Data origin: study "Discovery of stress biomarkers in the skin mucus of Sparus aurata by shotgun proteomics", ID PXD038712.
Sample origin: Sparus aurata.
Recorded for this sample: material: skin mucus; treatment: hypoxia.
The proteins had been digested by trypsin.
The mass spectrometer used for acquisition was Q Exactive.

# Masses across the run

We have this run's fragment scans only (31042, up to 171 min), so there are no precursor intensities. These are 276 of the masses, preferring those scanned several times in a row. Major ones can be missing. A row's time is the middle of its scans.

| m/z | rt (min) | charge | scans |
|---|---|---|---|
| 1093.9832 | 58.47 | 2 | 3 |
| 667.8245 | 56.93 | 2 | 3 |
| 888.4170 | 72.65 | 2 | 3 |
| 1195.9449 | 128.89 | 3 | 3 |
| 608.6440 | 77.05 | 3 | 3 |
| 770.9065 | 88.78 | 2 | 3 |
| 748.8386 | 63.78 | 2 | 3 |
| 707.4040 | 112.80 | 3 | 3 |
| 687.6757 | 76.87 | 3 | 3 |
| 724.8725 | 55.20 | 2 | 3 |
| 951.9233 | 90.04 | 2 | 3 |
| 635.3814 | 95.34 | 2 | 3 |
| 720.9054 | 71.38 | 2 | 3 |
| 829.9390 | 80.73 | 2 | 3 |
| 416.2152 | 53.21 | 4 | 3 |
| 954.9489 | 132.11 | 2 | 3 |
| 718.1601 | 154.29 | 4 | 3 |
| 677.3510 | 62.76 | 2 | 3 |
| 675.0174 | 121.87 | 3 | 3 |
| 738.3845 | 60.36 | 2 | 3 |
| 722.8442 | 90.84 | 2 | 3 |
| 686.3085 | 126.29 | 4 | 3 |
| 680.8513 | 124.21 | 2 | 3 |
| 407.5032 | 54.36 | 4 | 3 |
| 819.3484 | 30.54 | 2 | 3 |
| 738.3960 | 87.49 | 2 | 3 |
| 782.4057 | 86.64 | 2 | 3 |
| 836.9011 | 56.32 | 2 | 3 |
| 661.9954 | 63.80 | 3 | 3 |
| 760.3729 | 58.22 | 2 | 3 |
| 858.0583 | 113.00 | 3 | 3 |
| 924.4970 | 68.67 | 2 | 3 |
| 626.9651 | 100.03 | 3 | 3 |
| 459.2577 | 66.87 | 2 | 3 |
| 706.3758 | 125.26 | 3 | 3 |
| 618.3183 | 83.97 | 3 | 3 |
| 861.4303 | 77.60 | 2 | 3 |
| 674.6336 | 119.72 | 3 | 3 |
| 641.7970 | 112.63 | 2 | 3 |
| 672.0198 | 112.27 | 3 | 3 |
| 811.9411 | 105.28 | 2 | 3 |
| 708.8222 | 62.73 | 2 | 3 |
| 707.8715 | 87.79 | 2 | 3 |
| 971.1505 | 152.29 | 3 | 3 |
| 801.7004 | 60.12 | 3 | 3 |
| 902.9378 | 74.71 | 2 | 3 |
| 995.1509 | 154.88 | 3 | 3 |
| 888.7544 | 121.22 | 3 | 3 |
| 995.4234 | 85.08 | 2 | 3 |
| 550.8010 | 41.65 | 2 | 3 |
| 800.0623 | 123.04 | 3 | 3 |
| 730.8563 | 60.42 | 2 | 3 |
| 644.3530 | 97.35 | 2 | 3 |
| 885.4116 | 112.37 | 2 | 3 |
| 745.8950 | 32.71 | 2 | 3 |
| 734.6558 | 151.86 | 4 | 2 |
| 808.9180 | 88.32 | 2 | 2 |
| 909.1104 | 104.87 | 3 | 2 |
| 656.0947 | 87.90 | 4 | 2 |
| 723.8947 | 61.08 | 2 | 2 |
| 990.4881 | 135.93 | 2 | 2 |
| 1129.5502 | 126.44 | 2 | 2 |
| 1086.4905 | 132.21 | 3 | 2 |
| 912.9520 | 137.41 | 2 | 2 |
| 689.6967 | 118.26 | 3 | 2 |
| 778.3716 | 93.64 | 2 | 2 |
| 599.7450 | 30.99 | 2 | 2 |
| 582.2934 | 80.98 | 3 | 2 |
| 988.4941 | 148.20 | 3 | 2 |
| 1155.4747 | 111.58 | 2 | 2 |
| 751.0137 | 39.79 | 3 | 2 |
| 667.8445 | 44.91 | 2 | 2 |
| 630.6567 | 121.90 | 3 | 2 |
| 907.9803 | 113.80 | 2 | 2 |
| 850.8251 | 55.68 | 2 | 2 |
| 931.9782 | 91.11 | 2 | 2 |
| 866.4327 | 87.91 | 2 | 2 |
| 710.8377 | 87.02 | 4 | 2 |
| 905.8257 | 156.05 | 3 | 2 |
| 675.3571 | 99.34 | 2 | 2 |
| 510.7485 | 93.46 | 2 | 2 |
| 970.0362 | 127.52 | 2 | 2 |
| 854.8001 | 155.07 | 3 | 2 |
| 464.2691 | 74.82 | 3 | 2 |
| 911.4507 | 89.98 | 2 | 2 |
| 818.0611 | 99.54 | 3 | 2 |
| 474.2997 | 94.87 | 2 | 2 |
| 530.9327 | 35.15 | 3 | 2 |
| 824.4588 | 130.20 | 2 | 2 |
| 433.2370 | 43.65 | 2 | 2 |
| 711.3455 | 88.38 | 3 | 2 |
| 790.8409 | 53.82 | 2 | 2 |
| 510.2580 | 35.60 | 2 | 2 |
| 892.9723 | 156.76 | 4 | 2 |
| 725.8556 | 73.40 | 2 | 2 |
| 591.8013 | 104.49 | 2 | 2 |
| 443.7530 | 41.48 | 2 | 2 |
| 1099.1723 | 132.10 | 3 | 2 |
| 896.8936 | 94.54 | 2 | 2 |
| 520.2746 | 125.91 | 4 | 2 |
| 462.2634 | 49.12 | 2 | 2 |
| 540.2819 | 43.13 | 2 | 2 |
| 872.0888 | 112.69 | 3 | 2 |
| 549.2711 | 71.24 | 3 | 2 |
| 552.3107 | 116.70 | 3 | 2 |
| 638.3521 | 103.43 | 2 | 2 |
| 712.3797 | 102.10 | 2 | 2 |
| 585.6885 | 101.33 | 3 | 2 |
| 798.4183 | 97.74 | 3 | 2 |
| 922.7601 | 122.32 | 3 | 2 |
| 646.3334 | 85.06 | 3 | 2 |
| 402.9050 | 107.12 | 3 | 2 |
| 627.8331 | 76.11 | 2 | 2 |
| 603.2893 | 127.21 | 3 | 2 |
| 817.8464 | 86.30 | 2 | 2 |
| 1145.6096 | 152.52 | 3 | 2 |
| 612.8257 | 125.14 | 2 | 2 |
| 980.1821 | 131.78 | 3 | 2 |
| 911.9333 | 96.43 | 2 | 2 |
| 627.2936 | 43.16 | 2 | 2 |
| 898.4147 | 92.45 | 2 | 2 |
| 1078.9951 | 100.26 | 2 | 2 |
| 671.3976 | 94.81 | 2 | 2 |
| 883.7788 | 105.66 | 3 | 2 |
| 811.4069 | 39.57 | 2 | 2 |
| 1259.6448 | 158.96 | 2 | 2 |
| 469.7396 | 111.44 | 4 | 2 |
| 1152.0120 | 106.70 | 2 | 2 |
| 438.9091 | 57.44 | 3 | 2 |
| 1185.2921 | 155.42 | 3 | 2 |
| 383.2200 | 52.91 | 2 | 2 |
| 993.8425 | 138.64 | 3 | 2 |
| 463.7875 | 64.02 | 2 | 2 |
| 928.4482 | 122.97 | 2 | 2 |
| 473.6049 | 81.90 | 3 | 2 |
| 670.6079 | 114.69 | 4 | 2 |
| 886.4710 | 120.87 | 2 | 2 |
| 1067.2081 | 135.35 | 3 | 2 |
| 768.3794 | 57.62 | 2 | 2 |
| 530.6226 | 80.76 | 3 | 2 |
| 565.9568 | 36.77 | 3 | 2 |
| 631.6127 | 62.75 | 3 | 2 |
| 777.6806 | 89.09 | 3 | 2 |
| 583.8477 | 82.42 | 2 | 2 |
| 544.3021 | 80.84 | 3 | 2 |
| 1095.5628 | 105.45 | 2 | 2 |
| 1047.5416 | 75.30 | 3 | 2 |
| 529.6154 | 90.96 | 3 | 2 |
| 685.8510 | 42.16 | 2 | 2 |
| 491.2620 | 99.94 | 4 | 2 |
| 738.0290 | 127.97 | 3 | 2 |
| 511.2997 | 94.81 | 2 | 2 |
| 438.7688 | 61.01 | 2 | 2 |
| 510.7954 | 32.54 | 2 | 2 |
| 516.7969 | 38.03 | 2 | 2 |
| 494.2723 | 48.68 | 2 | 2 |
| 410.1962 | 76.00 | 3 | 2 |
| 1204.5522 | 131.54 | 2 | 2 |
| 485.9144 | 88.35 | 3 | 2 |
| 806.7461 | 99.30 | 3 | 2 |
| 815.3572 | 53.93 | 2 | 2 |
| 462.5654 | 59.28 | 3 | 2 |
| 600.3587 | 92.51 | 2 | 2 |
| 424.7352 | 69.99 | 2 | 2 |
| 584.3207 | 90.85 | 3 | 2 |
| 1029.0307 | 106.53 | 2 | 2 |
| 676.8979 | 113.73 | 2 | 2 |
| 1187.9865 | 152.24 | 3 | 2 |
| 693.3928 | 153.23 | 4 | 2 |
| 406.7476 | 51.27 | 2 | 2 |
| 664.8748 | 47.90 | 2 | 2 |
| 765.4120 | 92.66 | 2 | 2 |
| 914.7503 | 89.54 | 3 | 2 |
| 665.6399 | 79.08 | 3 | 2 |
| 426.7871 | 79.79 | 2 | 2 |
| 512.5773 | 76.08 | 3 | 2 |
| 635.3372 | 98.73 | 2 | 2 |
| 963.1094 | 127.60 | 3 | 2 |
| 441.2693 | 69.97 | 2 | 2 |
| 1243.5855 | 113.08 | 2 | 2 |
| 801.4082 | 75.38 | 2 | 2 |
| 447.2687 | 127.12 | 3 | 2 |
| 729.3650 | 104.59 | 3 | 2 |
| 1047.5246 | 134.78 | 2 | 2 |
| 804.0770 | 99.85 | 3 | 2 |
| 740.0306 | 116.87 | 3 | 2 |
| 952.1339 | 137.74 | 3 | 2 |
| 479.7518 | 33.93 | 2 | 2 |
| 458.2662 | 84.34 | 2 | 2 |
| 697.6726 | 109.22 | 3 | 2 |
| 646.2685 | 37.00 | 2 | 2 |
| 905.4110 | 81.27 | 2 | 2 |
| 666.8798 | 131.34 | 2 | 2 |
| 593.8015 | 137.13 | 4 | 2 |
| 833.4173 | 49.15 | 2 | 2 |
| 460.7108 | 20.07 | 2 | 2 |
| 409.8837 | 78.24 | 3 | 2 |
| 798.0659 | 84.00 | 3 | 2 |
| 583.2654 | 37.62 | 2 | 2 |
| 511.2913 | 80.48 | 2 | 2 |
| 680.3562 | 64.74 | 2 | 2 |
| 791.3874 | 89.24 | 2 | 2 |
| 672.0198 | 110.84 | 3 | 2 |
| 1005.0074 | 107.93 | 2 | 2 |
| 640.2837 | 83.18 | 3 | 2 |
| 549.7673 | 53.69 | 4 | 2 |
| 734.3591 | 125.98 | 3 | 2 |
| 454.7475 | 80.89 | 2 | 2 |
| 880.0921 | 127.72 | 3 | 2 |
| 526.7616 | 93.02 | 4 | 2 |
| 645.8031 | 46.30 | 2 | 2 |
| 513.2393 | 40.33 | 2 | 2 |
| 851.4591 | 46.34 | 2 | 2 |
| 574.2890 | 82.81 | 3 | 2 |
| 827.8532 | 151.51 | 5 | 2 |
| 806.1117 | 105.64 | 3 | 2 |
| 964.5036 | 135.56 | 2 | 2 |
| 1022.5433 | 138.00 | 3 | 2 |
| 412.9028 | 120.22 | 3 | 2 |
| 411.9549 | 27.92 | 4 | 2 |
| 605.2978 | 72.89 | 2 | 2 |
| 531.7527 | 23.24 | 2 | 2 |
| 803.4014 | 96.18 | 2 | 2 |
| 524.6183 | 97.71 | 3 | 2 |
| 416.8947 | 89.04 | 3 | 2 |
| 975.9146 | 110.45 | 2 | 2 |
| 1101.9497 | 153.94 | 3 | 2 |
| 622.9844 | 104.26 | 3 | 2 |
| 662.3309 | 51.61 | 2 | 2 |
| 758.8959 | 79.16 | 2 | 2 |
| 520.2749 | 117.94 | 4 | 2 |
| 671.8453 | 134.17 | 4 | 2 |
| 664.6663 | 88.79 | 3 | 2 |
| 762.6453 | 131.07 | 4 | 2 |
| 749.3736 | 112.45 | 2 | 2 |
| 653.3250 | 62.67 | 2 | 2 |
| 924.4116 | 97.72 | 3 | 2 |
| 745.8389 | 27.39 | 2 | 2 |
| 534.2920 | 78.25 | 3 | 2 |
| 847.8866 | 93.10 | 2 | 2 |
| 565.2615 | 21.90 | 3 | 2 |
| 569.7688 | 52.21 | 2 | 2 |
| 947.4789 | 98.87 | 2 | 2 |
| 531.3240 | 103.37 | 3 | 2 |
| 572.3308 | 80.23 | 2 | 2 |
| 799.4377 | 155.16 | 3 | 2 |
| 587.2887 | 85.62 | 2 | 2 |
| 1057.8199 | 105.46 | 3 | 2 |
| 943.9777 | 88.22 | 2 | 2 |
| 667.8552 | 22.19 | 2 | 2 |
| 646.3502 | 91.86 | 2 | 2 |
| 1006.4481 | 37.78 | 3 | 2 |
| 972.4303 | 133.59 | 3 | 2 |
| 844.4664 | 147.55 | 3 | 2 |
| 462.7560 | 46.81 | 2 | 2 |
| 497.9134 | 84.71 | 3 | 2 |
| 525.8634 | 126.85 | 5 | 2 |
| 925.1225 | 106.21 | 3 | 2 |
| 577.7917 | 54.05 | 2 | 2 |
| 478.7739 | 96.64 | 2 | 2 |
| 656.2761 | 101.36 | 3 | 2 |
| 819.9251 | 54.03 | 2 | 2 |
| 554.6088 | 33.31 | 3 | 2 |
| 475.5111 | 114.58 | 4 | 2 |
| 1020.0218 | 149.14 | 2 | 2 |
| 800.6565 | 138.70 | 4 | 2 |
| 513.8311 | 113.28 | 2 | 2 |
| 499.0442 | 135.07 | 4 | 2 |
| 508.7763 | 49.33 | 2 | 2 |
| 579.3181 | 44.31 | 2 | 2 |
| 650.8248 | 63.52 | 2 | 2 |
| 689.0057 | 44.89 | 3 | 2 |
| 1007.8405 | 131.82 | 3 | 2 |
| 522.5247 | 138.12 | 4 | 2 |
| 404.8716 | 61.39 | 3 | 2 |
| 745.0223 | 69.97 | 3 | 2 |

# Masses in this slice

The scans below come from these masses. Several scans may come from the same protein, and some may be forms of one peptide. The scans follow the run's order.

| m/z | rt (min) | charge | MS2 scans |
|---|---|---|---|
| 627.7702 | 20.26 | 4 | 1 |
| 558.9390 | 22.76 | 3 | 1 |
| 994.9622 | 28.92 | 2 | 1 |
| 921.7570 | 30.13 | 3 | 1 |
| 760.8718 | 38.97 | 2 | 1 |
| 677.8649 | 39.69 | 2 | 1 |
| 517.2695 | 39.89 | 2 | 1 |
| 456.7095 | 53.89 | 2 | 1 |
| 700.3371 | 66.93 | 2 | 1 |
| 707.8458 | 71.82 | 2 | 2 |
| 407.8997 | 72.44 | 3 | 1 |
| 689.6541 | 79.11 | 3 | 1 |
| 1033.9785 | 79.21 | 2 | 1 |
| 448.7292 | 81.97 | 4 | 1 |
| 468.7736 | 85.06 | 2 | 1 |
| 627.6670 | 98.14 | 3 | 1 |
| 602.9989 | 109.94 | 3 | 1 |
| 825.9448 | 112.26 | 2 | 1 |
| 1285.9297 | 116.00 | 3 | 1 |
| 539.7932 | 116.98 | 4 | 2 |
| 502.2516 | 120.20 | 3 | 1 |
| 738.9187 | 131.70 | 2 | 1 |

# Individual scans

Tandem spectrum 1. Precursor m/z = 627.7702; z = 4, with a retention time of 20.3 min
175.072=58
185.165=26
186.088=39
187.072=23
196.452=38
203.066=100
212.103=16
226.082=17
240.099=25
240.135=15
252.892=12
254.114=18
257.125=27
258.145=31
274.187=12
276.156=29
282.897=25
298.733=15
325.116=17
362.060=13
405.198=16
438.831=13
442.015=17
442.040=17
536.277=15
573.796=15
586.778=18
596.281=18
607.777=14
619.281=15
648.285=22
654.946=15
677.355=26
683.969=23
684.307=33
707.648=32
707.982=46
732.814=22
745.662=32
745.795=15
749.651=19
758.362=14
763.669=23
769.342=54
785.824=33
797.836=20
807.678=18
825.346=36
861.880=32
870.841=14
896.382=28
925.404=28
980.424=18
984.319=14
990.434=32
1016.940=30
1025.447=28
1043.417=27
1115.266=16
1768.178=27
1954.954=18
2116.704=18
Fragment assignments: 276.16 = y2, 405.20 = y3, 648.29 = y5, 732.81 = y12²⁺, 925.40 = y15²⁺, 1025.45 = y17²⁺, 683.97 = y17³⁺, 707.65 = y18³⁺, 745.66 = y19³⁺, 769.34 = y20³⁺, 807.68 = y21³⁺, 203.07 = b2, 258.15 = y2-H2O, 1016.94 = y17-NH3²⁺, 175.07 = a2, 257.13 = int. ANA, 684.31 = y17³⁺ M+1, 707.98 = y18³⁺ M+1
Possible identities: {"SDANAAEQKEERDADETNEEEK": 0.90}
From: THUMP domain-containing protein 1 (THUMPD1, A0A671TQC2)

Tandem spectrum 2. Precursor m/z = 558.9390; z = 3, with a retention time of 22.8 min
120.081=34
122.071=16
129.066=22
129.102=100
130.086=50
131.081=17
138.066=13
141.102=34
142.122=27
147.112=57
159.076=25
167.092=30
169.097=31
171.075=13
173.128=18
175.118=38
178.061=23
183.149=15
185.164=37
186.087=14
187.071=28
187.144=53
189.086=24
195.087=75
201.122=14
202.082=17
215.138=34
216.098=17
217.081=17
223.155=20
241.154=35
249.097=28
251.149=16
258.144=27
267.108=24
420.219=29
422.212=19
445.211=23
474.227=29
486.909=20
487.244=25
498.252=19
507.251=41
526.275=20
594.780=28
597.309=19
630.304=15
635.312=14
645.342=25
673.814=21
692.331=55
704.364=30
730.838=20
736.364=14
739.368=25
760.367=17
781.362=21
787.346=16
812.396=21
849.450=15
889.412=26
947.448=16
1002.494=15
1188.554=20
Fragment assignments: 147.11 = y1, 131.08 = y2²⁺, 645.34 = y6, 760.37 = y7, 1002.49 = y9, 1188.55 = y11, 594.78 = y11²⁺, 630.30 = y12²⁺, 673.81 = y13²⁺, 730.84 = y14²⁺, 781.36 = y15²⁺, 215.14 = b2, 487.24 = b5, 129.10 = y1-H2O, 130.09 = y1-NH3, 187.14 = a2, 216.10 = int. SAG
Possible identities: {"LTNSAGEELDGRGNNK": 0.98}
From: Survival of motor neuron-related-splicing factor 30 (TDRD3, A0A671XV42)

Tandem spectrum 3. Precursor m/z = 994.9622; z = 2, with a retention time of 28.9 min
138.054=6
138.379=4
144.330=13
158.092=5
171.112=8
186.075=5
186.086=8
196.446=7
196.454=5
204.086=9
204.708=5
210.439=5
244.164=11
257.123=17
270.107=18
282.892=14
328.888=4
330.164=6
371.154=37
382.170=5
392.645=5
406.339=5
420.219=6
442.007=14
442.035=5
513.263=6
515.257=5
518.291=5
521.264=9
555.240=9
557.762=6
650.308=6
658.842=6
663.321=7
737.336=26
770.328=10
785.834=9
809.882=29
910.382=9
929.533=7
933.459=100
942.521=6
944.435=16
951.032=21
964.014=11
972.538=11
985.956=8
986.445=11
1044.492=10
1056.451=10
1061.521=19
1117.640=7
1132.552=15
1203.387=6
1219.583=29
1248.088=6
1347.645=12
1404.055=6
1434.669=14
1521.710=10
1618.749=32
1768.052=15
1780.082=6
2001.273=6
Fragment assignments: 420.22 = y4, 521.26 = y5, 650.31 = y6, 737.34 = y7, 933.46 = y9, 1061.52 = y10, 1132.55 = y11, 1219.58 = y12, 1347.65 = y13, 1434.67 = y14, 1521.71 = y15, 1618.75 = y16, 809.88 = y16²⁺, 944.44 = y19²⁺, 371.15 = b4, 555.24 = b6, 770.33 = b8, 1056.45 = b11, 158.09 = y1-NH3, 1044.49 = y10-NH3, 910.38 = b10-H2O, 171.11 = a2, 985.96 = precursor-H2O²⁺, 986.45 = precursor-NH3²⁺, 270.11 = int. PGD
Possible identities: {"TPGDPSSQSAQPVSETTGSR": 0.99}
From: Serrate, RNA effector molecule (SRRT, A0A671VFC3)

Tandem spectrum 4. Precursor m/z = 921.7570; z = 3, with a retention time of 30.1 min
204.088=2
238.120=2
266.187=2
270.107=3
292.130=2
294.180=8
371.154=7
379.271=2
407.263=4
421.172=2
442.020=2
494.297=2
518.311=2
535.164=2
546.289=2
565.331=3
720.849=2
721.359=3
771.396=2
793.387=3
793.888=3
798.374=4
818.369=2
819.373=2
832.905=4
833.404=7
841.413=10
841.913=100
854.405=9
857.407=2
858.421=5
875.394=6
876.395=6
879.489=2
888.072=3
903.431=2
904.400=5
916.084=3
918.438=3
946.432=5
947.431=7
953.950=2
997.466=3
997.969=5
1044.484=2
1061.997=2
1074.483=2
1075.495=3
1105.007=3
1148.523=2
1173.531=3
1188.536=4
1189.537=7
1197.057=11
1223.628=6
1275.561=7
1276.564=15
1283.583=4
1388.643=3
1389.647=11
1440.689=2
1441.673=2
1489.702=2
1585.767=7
Fragment assignments: 854.41 = y16²⁺, 918.44 = y17²⁺, 953.95 = y18²⁺, 997.47 = y19²⁺, 1105.01 = y21²⁺, 1148.52 = y22²⁺, 1197.06 = y23²⁺, 888.07 = y26³⁺, 371.15 = b4, 1075.50 = y10-H2O, 1188.54 = y23-NH3²⁺, 238.12 = b3-H2O, 916.08 = precursor-NH3³⁺, 997.97 = y19²⁺ M+1
Possible identities: {"TPGDPSSQSAQPVSETTGSRTEEATSR": 0.90}
From: Serrate, RNA effector molecule (SRRT, A0A671VFC3)

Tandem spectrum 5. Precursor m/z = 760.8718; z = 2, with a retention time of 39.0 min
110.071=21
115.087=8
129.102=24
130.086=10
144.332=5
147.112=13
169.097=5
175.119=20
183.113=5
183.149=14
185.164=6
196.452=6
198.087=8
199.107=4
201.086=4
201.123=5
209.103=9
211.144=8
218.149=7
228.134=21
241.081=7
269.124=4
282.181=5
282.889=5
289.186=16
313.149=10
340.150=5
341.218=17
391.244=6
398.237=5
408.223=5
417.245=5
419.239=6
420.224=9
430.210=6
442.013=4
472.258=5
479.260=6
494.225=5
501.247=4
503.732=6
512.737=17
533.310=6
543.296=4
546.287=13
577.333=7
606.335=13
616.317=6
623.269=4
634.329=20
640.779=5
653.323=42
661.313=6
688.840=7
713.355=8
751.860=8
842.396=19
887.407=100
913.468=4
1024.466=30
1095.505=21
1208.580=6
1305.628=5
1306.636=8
Fragment assignments: 175.12 = y1, 417.25 = y3, 546.29 = y4, 661.31 = y5, 887.41 = y7, 1024.47 = y8, 512.74 = y8²⁺, 1095.51 = y9, 1208.58 = y10, 1305.63 = y11, 653.32 = y11²⁺, 688.84 = y12²⁺, 313.15 = b4, 634.33 = b7, 503.73 = y8-H2O²⁺, 198.09 = b3-H2O, 408.22 = b5-H2O, 479.26 = b6-H2O, 616.32 = b7-H2O, 606.34 = a7, 751.86 = precursor-H2O²⁺, 169.10 = int. AP, 183.15 = int. PI-CO, 209.10 = int. AH, 211.14 = int. PI, 282.18 = int. API, 419.24 = int. PIAH, 110.07 = imm H, 1306.64 = y11 M+1
Possible identities: {"GSAPIAHPEDELER": 0.99}
From: LIM domain containing preferred translocation partner in lipoma (LPP, A0A671UR65)

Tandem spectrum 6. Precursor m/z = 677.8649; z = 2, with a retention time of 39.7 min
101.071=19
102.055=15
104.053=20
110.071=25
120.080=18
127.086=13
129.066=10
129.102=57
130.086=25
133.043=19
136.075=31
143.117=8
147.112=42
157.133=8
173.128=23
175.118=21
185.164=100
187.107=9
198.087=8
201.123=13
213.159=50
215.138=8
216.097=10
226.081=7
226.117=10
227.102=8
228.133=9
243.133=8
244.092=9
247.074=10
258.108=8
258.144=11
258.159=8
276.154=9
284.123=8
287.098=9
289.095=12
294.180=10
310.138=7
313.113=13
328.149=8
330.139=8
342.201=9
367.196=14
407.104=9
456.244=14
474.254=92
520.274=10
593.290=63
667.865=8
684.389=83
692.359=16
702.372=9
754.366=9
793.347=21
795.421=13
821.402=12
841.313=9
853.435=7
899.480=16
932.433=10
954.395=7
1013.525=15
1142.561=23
Fragment assignments: 147.11 = y1, 276.15 = y2, 474.25 = y4, 684.39 = y6, 899.48 = y8, 1013.53 = y9, 1142.56 = y10, 213.16 = b2, 342.20 = b3, 456.24 = b4, 129.10 = y1-H2O, 130.09 = y1-NH3, 258.14 = y2-H2O, 795.42 = y7-NH3, 185.16 = a2, 198.09 = int. SQ-H2O, 215.14 = int. LE-CO, 216.10 = int. SQ, 226.08 = int. EN-H2O, 226.12 = int. QP, 243.13 = int. LE, 244.09 = int. EN, 310.14 = int. PTE-H2O, 328.15 = int. PTE, 330.14 = int. NSQ, 101.07 = imm Q, 102.06 = imm E
Possible identities: {"VLENSQPLPTEK": 0.99}
From: Methyltransferase 2A, methylcytidine (METTL2B, A0A671WG08)

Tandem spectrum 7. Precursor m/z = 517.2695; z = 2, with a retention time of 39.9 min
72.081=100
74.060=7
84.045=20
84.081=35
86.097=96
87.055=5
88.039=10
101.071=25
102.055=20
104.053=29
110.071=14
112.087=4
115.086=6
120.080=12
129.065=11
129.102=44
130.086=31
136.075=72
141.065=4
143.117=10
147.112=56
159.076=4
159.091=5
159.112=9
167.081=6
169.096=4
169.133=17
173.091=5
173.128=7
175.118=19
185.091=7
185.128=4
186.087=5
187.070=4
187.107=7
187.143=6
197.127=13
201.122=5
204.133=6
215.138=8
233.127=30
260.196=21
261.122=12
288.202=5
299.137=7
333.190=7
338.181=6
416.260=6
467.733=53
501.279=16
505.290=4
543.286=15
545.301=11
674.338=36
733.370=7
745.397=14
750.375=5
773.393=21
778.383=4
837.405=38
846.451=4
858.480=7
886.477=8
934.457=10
Fragment assignments: 175.12 = y1, 288.20 = y2, 416.26 = y3, 545.30 = y4, 674.34 = y5, 837.41 = y6, 934.46 = y7, 467.73 = y7²⁺, 197.13 = b2, 169.13 = a2, 233.13 = int. PY-CO, 261.12 = int. PY, 72.08 = imm V, 84.05 = imm E-H2O, 86.10 = imm L/I, 101.07 = imm Q, 102.06 = imm E, 112.09 = imm R-NH3, 136.08 = imm Y
Possible identities: {"VPYEEQLR": 0.99}
From: tRNA (uracil(54)-C(5))-methyltransferase (TRMT2A, A0A671YJT8)

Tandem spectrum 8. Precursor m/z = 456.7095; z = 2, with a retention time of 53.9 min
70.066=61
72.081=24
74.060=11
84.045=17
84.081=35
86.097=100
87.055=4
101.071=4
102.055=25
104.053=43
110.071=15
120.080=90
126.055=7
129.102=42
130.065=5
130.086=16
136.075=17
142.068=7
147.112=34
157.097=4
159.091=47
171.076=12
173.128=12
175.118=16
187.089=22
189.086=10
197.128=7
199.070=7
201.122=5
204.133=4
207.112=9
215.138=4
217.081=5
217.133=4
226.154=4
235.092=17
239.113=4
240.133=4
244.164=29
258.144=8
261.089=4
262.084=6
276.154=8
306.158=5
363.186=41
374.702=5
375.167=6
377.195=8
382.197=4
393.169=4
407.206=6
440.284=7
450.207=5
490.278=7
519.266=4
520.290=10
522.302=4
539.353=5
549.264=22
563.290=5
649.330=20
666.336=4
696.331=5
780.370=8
Fragment assignments: 147.11 = y1, 276.15 = y2, 363.19 = y3, 549.26 = y4, 696.33 = y5, 217.08 = b2, 129.10 = y1-H2O, 130.09 = y1-NH3, 258.14 = y2-H2O, 199.07 = b2-H2O, 102.06 = a1, 189.09 = a2, 84.05 = imm E-H2O, 84.08 = imm K-NH3, 120.08 = imm F, 159.09 = imm W
Possible identities: {"ESFWSEK": 0.99}
From: Caspase a (LOC115594230, A0A671UXN2)

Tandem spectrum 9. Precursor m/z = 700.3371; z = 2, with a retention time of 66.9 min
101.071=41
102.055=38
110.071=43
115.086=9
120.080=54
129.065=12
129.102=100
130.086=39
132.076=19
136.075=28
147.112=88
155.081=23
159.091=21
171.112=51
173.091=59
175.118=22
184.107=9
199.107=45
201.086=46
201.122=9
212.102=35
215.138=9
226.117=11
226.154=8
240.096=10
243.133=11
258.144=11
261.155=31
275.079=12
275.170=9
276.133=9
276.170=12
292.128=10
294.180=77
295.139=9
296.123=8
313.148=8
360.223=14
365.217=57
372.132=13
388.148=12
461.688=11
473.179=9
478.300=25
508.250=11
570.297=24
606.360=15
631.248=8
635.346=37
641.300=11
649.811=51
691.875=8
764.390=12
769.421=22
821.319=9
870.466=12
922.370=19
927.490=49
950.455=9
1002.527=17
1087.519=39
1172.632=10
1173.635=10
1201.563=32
Fragment assignments: 147.11 = y1, 294.18 = y2, 365.22 = y3, 478.30 = y4, 606.36 = y5, 769.42 = y6, 870.47 = y7, 927.49 = y8, 1087.52 = y9, 1201.56 = y10, 649.81 = y11²⁺, 199.11 = b2, 313.15 = b3, 473.18 = b4, 631.25 = b6, 922.37 = b8, 129.10 = y1-H2O, 130.09 = y1-NH3, 276.17 = y2-H2O, 641.30 = y11-NH3²⁺, 295.14 = b3-H2O, 296.12 = b3-NH3, 171.11 = a2, 184.11 = int. PN-CO, 212.10 = int. PN, 275.08 = int. NC(+57.02), 292.13 = int. YQ, 372.13 = int. PNC(+57.02), 101.07 = imm Q, 120.08 = imm F, 136.08 = imm Y
Possible identities: {"TPNC(+57.02)GTYQIAFK": 0.99}
From: THUMP domain-containing protein 1 (THUMPD1, A0A671TQC2)

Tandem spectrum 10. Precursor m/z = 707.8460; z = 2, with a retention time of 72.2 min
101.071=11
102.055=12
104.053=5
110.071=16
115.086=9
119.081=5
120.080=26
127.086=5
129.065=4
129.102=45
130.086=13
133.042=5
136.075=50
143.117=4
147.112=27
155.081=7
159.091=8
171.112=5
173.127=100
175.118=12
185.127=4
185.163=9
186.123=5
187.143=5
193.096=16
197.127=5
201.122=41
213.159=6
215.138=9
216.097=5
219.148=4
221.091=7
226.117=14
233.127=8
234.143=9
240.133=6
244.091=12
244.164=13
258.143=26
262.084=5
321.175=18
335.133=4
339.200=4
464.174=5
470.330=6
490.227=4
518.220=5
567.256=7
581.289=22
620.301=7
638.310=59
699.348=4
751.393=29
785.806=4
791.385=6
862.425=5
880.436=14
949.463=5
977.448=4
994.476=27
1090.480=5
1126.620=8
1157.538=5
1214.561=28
Fragment assignments: 147.11 = y1, 234.14 = y2, 321.18 = y3, 581.29 = y5, 638.31 = y6, 751.39 = y7, 880.44 = y8, 994.48 = y9, 1157.54 = y10, 1214.56 = y11, 201.12 = b2, 258.14 = b3, 129.10 = y1-H2O, 130.09 = y1-NH3, 620.30 = y6-H2O, 862.43 = y8-H2O, 977.45 = y9-NH3, 240.13 = b3-H2O, 518.22 = b5-NH3, 173.13 = a2, 127.09 = int. GP-CO, 143.12 = int. LG-CO, 155.08 = int. GP, 171.11 = int. LG, 193.10 = int. GY-CO, 216.10 = int. NE-CO, 221.09 = int. GY, 244.09 = int. NE, 335.13 = int. GYN, 464.17 = int. GYNE, 102.06 = imm E, 136.08 = imm Y
Possible identities: {"SLGYNELGPYSSK": 0.99}
From: calpain-2 (LOC115597148, A0A671YQ70)

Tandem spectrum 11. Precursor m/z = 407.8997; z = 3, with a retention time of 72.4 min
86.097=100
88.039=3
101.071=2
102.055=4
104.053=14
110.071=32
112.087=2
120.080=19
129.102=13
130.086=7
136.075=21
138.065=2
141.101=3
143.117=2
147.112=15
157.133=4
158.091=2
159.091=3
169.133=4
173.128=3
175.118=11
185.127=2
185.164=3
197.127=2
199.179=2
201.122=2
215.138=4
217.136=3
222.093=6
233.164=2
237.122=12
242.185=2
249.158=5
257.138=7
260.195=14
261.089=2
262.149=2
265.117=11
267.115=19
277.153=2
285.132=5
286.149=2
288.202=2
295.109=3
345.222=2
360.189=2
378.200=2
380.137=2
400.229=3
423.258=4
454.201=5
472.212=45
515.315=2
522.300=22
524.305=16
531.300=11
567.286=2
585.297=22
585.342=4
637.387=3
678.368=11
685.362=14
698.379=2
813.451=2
Fragment assignments: 147.11 = y1, 260.20 = y2, 423.26 = y3, 524.31 = y4, 637.39 = y5, 286.15 = b2, 472.21 = b4, 585.30 = b5, 698.38 = b6, 129.10 = y1-H2O, 130.09 = y1-NH3, 242.19 = y2-H2O, 454.20 = b4-H2O, 567.29 = b5-H2O, 102.06 = a1, 197.13 = int. IT-H2O, 215.14 = int. IT, 237.12 = int. TY-CO, 249.16 = int. YL-CO, 265.12 = int. TY, 277.15 = int. YL, 360.19 = int. ITY-H2O, 378.20 = int. ITY, 86.10 = imm L/I, 88.04 = imm D, 112.09 = imm R-NH3, 136.08 = imm Y
Possible identities: {"ERADIITYLK": 0.99}
From: Cytochrome c iso-1/iso-2-like (LOC115578336, A0A671XYI9)

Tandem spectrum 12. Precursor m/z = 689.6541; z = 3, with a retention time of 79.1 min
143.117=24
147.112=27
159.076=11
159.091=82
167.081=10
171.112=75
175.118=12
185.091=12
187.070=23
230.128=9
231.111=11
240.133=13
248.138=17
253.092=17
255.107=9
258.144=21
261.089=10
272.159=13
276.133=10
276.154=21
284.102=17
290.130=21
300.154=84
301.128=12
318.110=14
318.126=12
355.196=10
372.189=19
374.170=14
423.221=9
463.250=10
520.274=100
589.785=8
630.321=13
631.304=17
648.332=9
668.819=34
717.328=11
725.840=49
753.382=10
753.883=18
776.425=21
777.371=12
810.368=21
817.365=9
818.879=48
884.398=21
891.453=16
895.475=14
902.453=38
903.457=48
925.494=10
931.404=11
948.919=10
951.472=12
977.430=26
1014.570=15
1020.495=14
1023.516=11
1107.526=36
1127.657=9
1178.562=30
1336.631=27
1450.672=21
Fragment assignments: 147.11 = y1, 276.15 = y2, 423.22 = y3, 520.27 = y4, 648.33 = y5, 776.43 = y6, 891.45 = y7, 1020.50 = y8, 1107.53 = y9, 1178.56 = y10, 589.79 = y10²⁺, 1336.63 = y12, 668.82 = y12²⁺, 1450.67 = y13, 725.84 = y13²⁺, 818.88 = y14²⁺, 884.40 = y15²⁺, 948.92 = y16²⁺, 977.43 = y17²⁺, 171.11 = b2, 300.15 = b3, 258.14 = y2-H2O, 630.32 = y5-H2O, 631.30 = y5-NH3, 717.33 = y13-NH3²⁺, 810.37 = y14-NH3²⁺, 143.12 = a2, 272.16 = a3, 159.08 = int. GT, 187.07 = int. GE, 261.09 = int. EM, 290.13 = int. MW-CO, 301.13 = int. WN, 318.11 = int. GEM, 318.13 = int. MW, 374.17 = int. PFE, 159.09 = imm W
Possible identities: {"LGEMWNGTASEDKQPFEK": 0.99}
From: High mobility group-T protein-like (LOC115594324, A0A671YGC2)

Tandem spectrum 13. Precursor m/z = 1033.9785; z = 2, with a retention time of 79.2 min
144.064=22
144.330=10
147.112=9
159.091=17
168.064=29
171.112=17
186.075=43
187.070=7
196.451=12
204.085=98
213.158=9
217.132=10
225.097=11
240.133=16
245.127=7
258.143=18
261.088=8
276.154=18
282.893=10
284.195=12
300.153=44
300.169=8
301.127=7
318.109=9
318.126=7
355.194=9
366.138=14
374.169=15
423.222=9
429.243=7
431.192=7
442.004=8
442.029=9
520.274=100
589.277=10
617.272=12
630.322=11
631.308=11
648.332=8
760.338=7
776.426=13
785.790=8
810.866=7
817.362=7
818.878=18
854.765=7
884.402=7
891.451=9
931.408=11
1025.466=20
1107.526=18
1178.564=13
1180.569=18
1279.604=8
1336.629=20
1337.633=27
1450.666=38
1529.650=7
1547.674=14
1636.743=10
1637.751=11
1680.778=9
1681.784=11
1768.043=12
The same neutral mass as scan 12, in a different charge state and at about the same time. Recurring here: that scan's y6, y7, y9, y10, y12, y13, y14²⁺ and y15²⁺.
Fragment assignments: 147.11 = y1, 276.15 = y2, 423.22 = y3, 520.27 = y4, 648.33 = y5, 776.43 = y6, 891.45 = y7, 1107.53 = y9, 1178.56 = y10, 1279.60 = y11, 1336.63 = y12, 1450.67 = y13, 1636.74 = y14, 818.88 = y14²⁺, 884.40 = y15²⁺, 171.11 = b2, 300.15 = b3, 431.19 = b4, 617.27 = b5, 1547.67 = b14, 258.14 = y2-H2O, 630.32 = y5-H2O, 631.31 = y5-NH3, 1529.65 = b14-H2O, 589.28 = a5, 1025.47 = precursor-NH3²⁺, 187.07 = int. GE, 217.13 = int. PF-CO, 245.13 = int. PF, 261.09 = int. EM, 301.13 = int. WN, 318.11 = int. GEM, 318.13 = int. MW, 374.17 = int. PFE, 159.09 = imm W, 1337.63 = y12 M+1, 1637.75 = y14 M+1
Possible identities: {"LGEMWNGTASEDKQPFEK": 0.99}
From: High mobility group-T protein-like (LOC115594324, A0A671YGC2)

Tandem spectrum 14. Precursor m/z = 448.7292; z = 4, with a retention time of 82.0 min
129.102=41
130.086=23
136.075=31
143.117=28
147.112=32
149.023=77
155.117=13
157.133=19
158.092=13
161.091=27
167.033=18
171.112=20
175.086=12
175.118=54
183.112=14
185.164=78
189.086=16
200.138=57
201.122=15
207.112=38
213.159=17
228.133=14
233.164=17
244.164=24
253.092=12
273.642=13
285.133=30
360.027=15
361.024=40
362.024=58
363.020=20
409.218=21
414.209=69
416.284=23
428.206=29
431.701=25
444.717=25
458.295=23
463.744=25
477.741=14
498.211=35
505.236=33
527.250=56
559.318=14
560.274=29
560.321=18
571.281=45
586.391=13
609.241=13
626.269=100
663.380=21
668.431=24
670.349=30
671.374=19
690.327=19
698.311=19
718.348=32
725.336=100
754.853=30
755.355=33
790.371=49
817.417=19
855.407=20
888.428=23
Fragment assignments: 175.12 = y1, 498.21 = y3, 626.27 = y4, 725.34 = y5, 431.70 = y6²⁺, 505.24 = y7²⁺, 698.31 = y10²⁺, 754.85 = y11²⁺, 790.37 = y12²⁺, 527.25 = y12³⁺, 560.27 = y13³⁺, 213.16 = b2, 158.09 = y1-NH3, 609.24 = y4-NH3, 185.16 = a2, 136.08 = imm Y, 755.36 = y11²⁺ M+1
Possible identities: {"IVALDRDFHVQC(+57.02)YR": 0.99}
From: LIM domain containing preferred translocation partner in lipoma (LPP, A0A671UR65)

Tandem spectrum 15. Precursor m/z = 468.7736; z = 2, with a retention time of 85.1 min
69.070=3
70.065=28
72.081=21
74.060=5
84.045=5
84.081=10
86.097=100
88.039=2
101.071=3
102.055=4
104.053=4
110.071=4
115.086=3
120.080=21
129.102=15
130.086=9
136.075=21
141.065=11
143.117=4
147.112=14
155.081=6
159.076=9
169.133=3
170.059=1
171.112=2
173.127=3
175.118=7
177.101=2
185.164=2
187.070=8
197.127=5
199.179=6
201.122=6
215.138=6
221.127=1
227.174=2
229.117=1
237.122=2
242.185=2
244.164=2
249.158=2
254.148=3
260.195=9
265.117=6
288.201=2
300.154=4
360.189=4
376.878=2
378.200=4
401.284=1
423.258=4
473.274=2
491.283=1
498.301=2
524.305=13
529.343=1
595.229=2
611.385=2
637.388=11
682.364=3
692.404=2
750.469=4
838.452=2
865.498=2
Compared with scan 11, the neutral mass is about 285.14 Da lighter. Shared peaks include that scan's y1, y2, y3, y4 and y5. Moved by the same mass: scan 11's b4 to 187.07 (b2 here), b5 to 300.15 (b3 here).
Fragment assignments: 147.11 = y1, 260.20 = y2, 423.26 = y3, 524.31 = y4, 637.39 = y5, 750.47 = y6, 865.50 = y7, 187.07 = b2, 300.15 = b3, 129.10 = y1-H2O, 130.09 = y1-NH3, 242.19 = y2-H2O, 159.08 = a2, 197.13 = int. IT-H2O, 199.18 = int. II-CO, 201.12 = int. DI-CO, 215.14 = int. IT, 227.17 = int. II, 229.12 = int. DI, 237.12 = int. TY-CO, 265.12 = int. TY, 360.19 = int. ITY-H2O, 378.20 = int. ITY, 491.28 = int. IITY, 74.06 = imm T, 84.08 = imm K-NH3, 86.10 = imm L/I, 88.04 = imm D, 136.08 = imm Y
Possible identities: {"ADIITYLK": 0.99}
From: Cytochrome c iso-1/iso-2-like (LOC115578336, A0A671XYI9)

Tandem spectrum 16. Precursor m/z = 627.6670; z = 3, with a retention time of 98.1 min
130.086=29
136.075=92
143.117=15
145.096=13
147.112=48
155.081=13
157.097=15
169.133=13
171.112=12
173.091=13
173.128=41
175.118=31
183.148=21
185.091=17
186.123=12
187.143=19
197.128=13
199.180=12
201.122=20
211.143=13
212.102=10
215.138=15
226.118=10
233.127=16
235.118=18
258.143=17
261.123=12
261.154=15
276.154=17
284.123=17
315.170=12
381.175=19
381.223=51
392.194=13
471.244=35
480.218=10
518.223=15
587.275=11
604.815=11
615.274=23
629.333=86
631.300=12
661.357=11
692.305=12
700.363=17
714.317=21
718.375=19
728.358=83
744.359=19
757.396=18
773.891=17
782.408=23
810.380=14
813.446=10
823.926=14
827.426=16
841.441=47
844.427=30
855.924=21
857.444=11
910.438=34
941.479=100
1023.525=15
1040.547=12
Fragment assignments: 147.11 = y1, 381.22 = y3, 757.40 = y6, 844.43 = y7, 941.48 = y8, 471.24 = y8²⁺, 1040.55 = y9, 211.14 = b2, 728.36 = b7, 841.44 = b8, 130.09 = y1-NH3, 1023.53 = y9-NH3, 183.15 = a2, 700.36 = a7, 813.45 = a8, 155.08 = int. PG, 157.10 = int. PS-CO, 169.13 = int. VP-CO, 185.09 = int. PS, 197.13 = int. VP, 226.12 = int. QP, 235.12 = int. PH, 284.12 = int. PGE, 381.18 = int. PPGE, 518.22 = int. PGEYA, 615.27 = int. PPGEYA, 136.08 = imm Y
Possible identities: {"LPPGEYAIVPSTFQPHK": 0.99}
From: calpain-2 (LOC115597148, A0A671YQ70)

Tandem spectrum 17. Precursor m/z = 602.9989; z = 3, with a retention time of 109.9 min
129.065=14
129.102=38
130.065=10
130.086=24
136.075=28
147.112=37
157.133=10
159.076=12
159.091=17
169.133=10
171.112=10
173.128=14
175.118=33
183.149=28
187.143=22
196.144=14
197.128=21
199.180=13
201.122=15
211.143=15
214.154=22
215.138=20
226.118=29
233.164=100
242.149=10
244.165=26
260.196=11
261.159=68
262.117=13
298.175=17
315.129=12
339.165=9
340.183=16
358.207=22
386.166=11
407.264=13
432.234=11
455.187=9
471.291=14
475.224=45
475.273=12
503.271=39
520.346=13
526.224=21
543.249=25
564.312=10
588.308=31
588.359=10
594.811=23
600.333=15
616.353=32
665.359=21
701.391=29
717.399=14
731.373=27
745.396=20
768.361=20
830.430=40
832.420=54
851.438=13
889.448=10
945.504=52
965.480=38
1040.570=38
Fragment assignments: 147.11 = y1, 260.20 = y2, 407.26 = y3, 520.35 = y4, 432.23 = b3, 503.27 = b4, 616.35 = b5, 745.40 = b6, 832.42 = b7, 889.45 = b8, 129.10 = y1-H2O, 130.09 = y1-NH3, 475.27 = a4, 588.36 = a5, 717.40 = a6
Possible identities: {"RFQALESGANNVIFIK": 0.99}
From: THUMP domain-containing protein 1 (THUMPD1, A0A671TQC2)

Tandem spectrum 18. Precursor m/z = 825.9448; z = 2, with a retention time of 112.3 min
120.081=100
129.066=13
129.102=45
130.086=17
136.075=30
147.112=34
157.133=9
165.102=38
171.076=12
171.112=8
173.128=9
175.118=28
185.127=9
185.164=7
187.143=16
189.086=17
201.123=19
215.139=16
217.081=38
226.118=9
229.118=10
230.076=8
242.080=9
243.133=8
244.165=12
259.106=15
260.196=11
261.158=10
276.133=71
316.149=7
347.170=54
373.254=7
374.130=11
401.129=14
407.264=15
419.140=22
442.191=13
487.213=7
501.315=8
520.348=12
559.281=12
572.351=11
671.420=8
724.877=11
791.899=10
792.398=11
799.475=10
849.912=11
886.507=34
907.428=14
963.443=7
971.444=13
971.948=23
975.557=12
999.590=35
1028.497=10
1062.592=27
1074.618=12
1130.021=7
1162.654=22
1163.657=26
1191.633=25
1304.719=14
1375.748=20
Against scan 17, this peptide measures about 156.10 Da lighter. Shared peaks include scan 17's y1, y2, y3 and y4. Moved by the same mass: that scan's b3 to 276.13 (b2 here), b4 to 347.17 (b3 here).
Fragment assignments: 147.11 = y1, 260.20 = y2, 407.26 = y3, 520.35 = y4, 975.56 = y9, 1062.59 = y10, 1191.63 = y11, 1304.72 = y12, 1375.75 = y13, 276.13 = b2, 347.17 = b3, 129.10 = y1-H2O, 130.09 = y1-NH3, 259.11 = b2-NH3, 120.08 = imm F
Possible identities: {"FQALESGANNVIFIK": 0.99}
From: THUMP domain-containing protein 1 (THUMPD1, A0A671TQC2)

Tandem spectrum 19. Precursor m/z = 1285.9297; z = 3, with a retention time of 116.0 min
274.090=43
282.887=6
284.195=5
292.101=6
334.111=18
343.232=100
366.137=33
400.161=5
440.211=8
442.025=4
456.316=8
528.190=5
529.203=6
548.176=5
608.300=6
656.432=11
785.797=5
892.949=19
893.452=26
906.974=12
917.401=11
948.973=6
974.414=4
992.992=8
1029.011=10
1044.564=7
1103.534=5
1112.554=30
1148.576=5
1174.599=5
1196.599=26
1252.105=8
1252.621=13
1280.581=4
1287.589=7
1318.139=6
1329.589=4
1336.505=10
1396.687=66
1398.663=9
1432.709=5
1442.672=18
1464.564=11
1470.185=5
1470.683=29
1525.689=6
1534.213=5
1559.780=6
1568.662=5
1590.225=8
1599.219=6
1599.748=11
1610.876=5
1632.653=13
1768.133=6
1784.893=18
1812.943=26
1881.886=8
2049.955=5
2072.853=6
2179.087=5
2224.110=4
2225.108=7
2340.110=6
Fragment assignments: 343.23 = y3, 456.32 = y4, 656.43 = y6, 1044.56 = y9, 1559.78 = y13, 1784.89 = y15, 892.95 = y15²⁺, 992.99 = y17²⁺, 2224.11 = y20, 1112.55 = y20²⁺, 1196.60 = y22²⁺, 1318.14 = y24²⁺, 1470.19 = y27²⁺, 1534.21 = y28²⁺, 284.20 = b3, 917.40 = b8, 974.41 = b9, 1336.51 = b12, 1464.56 = b13, 1632.65 = b15, 1252.11 = y23-NH3²⁺, 1525.69 = y28-NH3²⁺, 1590.23 = y29-NH3²⁺, 440.21 = int. PAAAE, 893.45 = y15²⁺ M+1, 2225.11 = y20 M+1
Possible identities: {"LGLSC(+57.02)EEQGSC(+57.02)DQPAPAAAEPQKEEEWSDSLIPVK": 0.90}
From: Caspase a (LOC115594230, A0A671UXN2)

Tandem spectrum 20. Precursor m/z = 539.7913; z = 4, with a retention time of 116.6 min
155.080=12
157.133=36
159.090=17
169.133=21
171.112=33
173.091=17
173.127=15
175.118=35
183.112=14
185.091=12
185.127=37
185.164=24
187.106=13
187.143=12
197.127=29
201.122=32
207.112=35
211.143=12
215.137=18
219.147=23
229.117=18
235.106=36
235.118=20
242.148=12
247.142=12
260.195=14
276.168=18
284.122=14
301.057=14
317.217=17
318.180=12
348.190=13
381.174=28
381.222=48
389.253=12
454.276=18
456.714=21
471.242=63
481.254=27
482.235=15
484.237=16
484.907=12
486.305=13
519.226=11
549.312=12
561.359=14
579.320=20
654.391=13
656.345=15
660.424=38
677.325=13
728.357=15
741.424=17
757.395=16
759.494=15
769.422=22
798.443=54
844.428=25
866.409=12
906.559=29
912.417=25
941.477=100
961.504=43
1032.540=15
Relative to scan 16, this peptide measures about 275.16 Da heavier. The peaks in common include that scan's y3, y6, y7, y8 and y8²⁺. Moved by the same mass: scan 16's b2 to 486.31 (b4 here).
Fragment assignments: 381.22 = y3, 656.35 = y5, 757.40 = y6, 844.43 = y7, 941.48 = y8, 471.24 = y8²⁺, 276.17 = b2, 389.25 = b3, 486.31 = b4, 769.42 = b7, 284.12 = int. PGE, 348.19 = int. YAI, 381.17 = int. PPGE
Possible identities: {"FKLPPGEYAIVPSTFQPHK": 0.90}
From: calpain-2 (LOC115597148, A0A671YQ70)
Probable co-eluting peptide: KHEALMSDLTAYGSSIHGLK, 4+, precursor 540.28. Ions: 260.20 = y2, 317.22 = y3, 454.28 = y4, 579.32 = b5, 654.39 = y6, 741.42 = y7, 798.44 = y8, 912.42 = b8, 961.50 = y9, 1032.54 = y10

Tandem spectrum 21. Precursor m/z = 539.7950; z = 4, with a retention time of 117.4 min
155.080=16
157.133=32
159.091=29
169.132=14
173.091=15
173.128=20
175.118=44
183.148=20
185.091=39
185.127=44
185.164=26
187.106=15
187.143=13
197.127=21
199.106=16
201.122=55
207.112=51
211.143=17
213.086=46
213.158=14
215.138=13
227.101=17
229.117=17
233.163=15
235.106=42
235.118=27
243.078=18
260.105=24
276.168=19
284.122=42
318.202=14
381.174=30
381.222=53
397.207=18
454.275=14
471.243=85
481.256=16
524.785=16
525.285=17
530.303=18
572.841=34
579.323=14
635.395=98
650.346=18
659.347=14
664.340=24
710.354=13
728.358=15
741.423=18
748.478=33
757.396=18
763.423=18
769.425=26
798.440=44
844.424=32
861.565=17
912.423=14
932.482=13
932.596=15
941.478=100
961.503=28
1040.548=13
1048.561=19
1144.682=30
The same precursor as scan 20. Shared peaks include that scan's b2, b7, y3, y6, y7, y8 and y8²⁺.
Fragment assignments: 381.22 = y3, 757.40 = y6, 844.42 = y7, 941.48 = y8, 471.24 = y8²⁺, 1040.55 = y9, 276.17 = b2, 769.43 = b7, 932.48 = b8, 741.42 = a7, 284.12 = int. PGE, 381.17 = int. PPGE
Possible identities: {"FKLPPGEYAIVPSTFQPHK": 0.90}
From: calpain-2 (LOC115597148, A0A671YQ70)

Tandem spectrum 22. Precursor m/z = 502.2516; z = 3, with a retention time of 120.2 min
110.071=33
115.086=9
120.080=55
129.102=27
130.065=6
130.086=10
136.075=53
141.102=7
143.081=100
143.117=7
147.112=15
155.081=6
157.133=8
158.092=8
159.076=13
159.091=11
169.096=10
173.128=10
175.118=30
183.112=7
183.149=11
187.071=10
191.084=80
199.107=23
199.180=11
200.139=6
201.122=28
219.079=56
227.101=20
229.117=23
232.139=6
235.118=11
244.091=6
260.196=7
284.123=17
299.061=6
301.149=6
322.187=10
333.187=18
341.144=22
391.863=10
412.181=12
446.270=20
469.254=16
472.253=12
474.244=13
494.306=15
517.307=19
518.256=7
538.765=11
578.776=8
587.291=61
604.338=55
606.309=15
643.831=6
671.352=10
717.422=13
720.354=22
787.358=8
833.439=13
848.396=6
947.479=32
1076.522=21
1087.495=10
Fragment assignments: 175.12 = y1, 322.19 = y2, 469.25 = y3, 606.31 = y4, 720.35 = y5, 833.44 = y6, 947.48 = y7, 474.24 = y7²⁺, 1076.52 = y8, 538.77 = y8²⁺, 587.29 = y9²⁺, 391.86 = y9³⁺, 643.83 = y10²⁺, 219.08 = b2, 158.09 = y1-NH3, 578.78 = y9-NH3²⁺, 191.08 = a2, 199.11 = int. PE-CO, 227.10 = int. PE, 244.09 = int. EN, 341.14 = int. PEN, 110.07 = imm H, 120.08 = imm F
Possible identities: {"SMLPENLNHFFR": 0.99}
From: Carbonic anhydrase 6 (CA6, A0A671TLP4)

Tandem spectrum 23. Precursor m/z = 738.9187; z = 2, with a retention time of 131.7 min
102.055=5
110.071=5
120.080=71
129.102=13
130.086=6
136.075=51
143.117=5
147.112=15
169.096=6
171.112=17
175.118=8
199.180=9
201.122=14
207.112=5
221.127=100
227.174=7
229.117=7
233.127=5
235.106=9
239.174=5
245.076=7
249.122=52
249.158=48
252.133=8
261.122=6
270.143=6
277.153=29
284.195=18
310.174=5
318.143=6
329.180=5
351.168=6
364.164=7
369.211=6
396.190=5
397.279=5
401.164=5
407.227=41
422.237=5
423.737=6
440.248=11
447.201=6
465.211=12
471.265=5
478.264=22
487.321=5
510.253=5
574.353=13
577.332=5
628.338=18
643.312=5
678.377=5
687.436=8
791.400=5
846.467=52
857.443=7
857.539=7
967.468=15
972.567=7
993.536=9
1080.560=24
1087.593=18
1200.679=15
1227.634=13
Fragment assignments: 147.11 = y1, 510.25 = y4, 967.47 = y8, 1080.56 = y9, 171.11 = b2, 284.20 = b3, 397.28 = b4, 129.10 = y1-H2O, 130.09 = y1-NH3, 143.12 = a2, 102.06 = imm E, 120.08 = imm F
Possible identities: {"VALLITNIEFTDK": 0.95}
From: Caspase a (LOC115594230, A0A671UXN2)
Probable co-eluting peptide: TFFSFPATVAPYK, 2+, precursor 738.38. Ions: 249.12 = b2, 310.17 = y2, 396.19 = b3, 407.23 = y3, 478.26 = y4, 577.33 = y5, 678.38 = y6, 846.47 = y8, 993.54 = y9, 1227.63 = y11

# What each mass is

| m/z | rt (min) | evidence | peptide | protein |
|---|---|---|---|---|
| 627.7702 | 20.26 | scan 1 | SDANAAEQKEERDADETNEEEK | THUMPD1 |
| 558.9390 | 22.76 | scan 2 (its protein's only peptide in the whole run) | LTNSAGEELDGRGNNK | TDRD3 (rests on one peptide) |
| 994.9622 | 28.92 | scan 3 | TPGDPSSQSAQPVSETTGSR | SRRT |
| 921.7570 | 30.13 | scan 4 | TPGDPSSQSAQPVSETTGSRTEEATSR | SRRT |
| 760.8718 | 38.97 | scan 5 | GSAPIAHPEDELER | LPP |
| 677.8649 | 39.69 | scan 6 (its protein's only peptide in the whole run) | VLENSQPLPTEK | METTL2B (rests on one peptide) |
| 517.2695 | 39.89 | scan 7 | VPYEEQLR | TRMT2A |
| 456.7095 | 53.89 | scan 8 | ESFWSEK | Caspase a (A0A671UXN2) |
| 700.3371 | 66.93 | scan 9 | TPNC(+57.02)GTYQIAFK | THUMPD1 |
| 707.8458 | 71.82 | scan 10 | SLGYNELGPYSSK | calpain-2 (A0A671YQ70) |
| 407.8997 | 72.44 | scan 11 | ERADIITYLK | Cytochrome c iso-1/iso-2-like (A0A671XYI9) |
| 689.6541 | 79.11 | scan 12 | LGEMWNGTASEDKQPFEK | High mobility group-T protein-like (A0A671YGC2) |
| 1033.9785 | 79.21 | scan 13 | LGEMWNGTASEDKQPFEK | High mobility group-T protein-like (A0A671YGC2) |
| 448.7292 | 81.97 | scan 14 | IVALDRDFHVQC(+57.02)YR | LPP |
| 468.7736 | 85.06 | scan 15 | ADIITYLK | Cytochrome c iso-1/iso-2-like (A0A671XYI9) |
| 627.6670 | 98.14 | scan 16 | LPPGEYAIVPSTFQPHK | calpain-2 (A0A671YQ70) |
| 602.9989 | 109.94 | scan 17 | RFQALESGANNVIFIK | THUMPD1 |
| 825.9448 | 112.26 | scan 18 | FQALESGANNVIFIK | THUMPD1 |
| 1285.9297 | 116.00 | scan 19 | LGLSC(+57.02)EEQGSC(+57.02)DQPAPAAAEPQKEEEWSDSLIPVK | Caspase a (A0A671UXN2) |
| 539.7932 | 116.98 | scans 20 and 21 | FKLPPGEYAIVPSTFQPHK | calpain-2 (A0A671YQ70) |
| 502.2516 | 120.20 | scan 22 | SMLPENLNHFFR | CA6 |
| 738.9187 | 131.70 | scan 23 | VALLITNIEFTDK | Caspase a (A0A671UXN2) |

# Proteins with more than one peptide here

- Scans 1, 9, 17 and 18: 4 peptides of THUMP domain-containing protein 1 (THUMPD1, A0A671TQC2). These scans cover residues 108-123, 182-193 and 275-296 of its 321 residues.
- Scans 3 and 4: 2 peptides of Serrate, RNA effector molecule (SRRT, A0A671VFC3). These scans cover residues 305-331 of its 867 residues.
- Scans 5 and 14: 2 peptides of LIM domain containing preferred translocation partner in lipoma (LPP, A0A671UR65). These scans cover residues 335-348 and 508-521 of its 728 residues.
- Scans 8, 19 and 23: 3 peptides of Caspase a (LOC115594230, A0A671UXN2). These scans cover residues 87-128 and 146-158 of its 403 residues.
- Scans 10, 16, 20 and 21: 3 peptides of calpain-2 (LOC115597148, A0A671YQ70). These scans cover residues 57-69 and 472-490 of its 705 residues.
- Scans 11 and 15: 2 peptides of Cytochrome c iso-1/iso-2-like (LOC115578336, A0A671XYI9). These scans cover residues 223-232 of its 237 residues.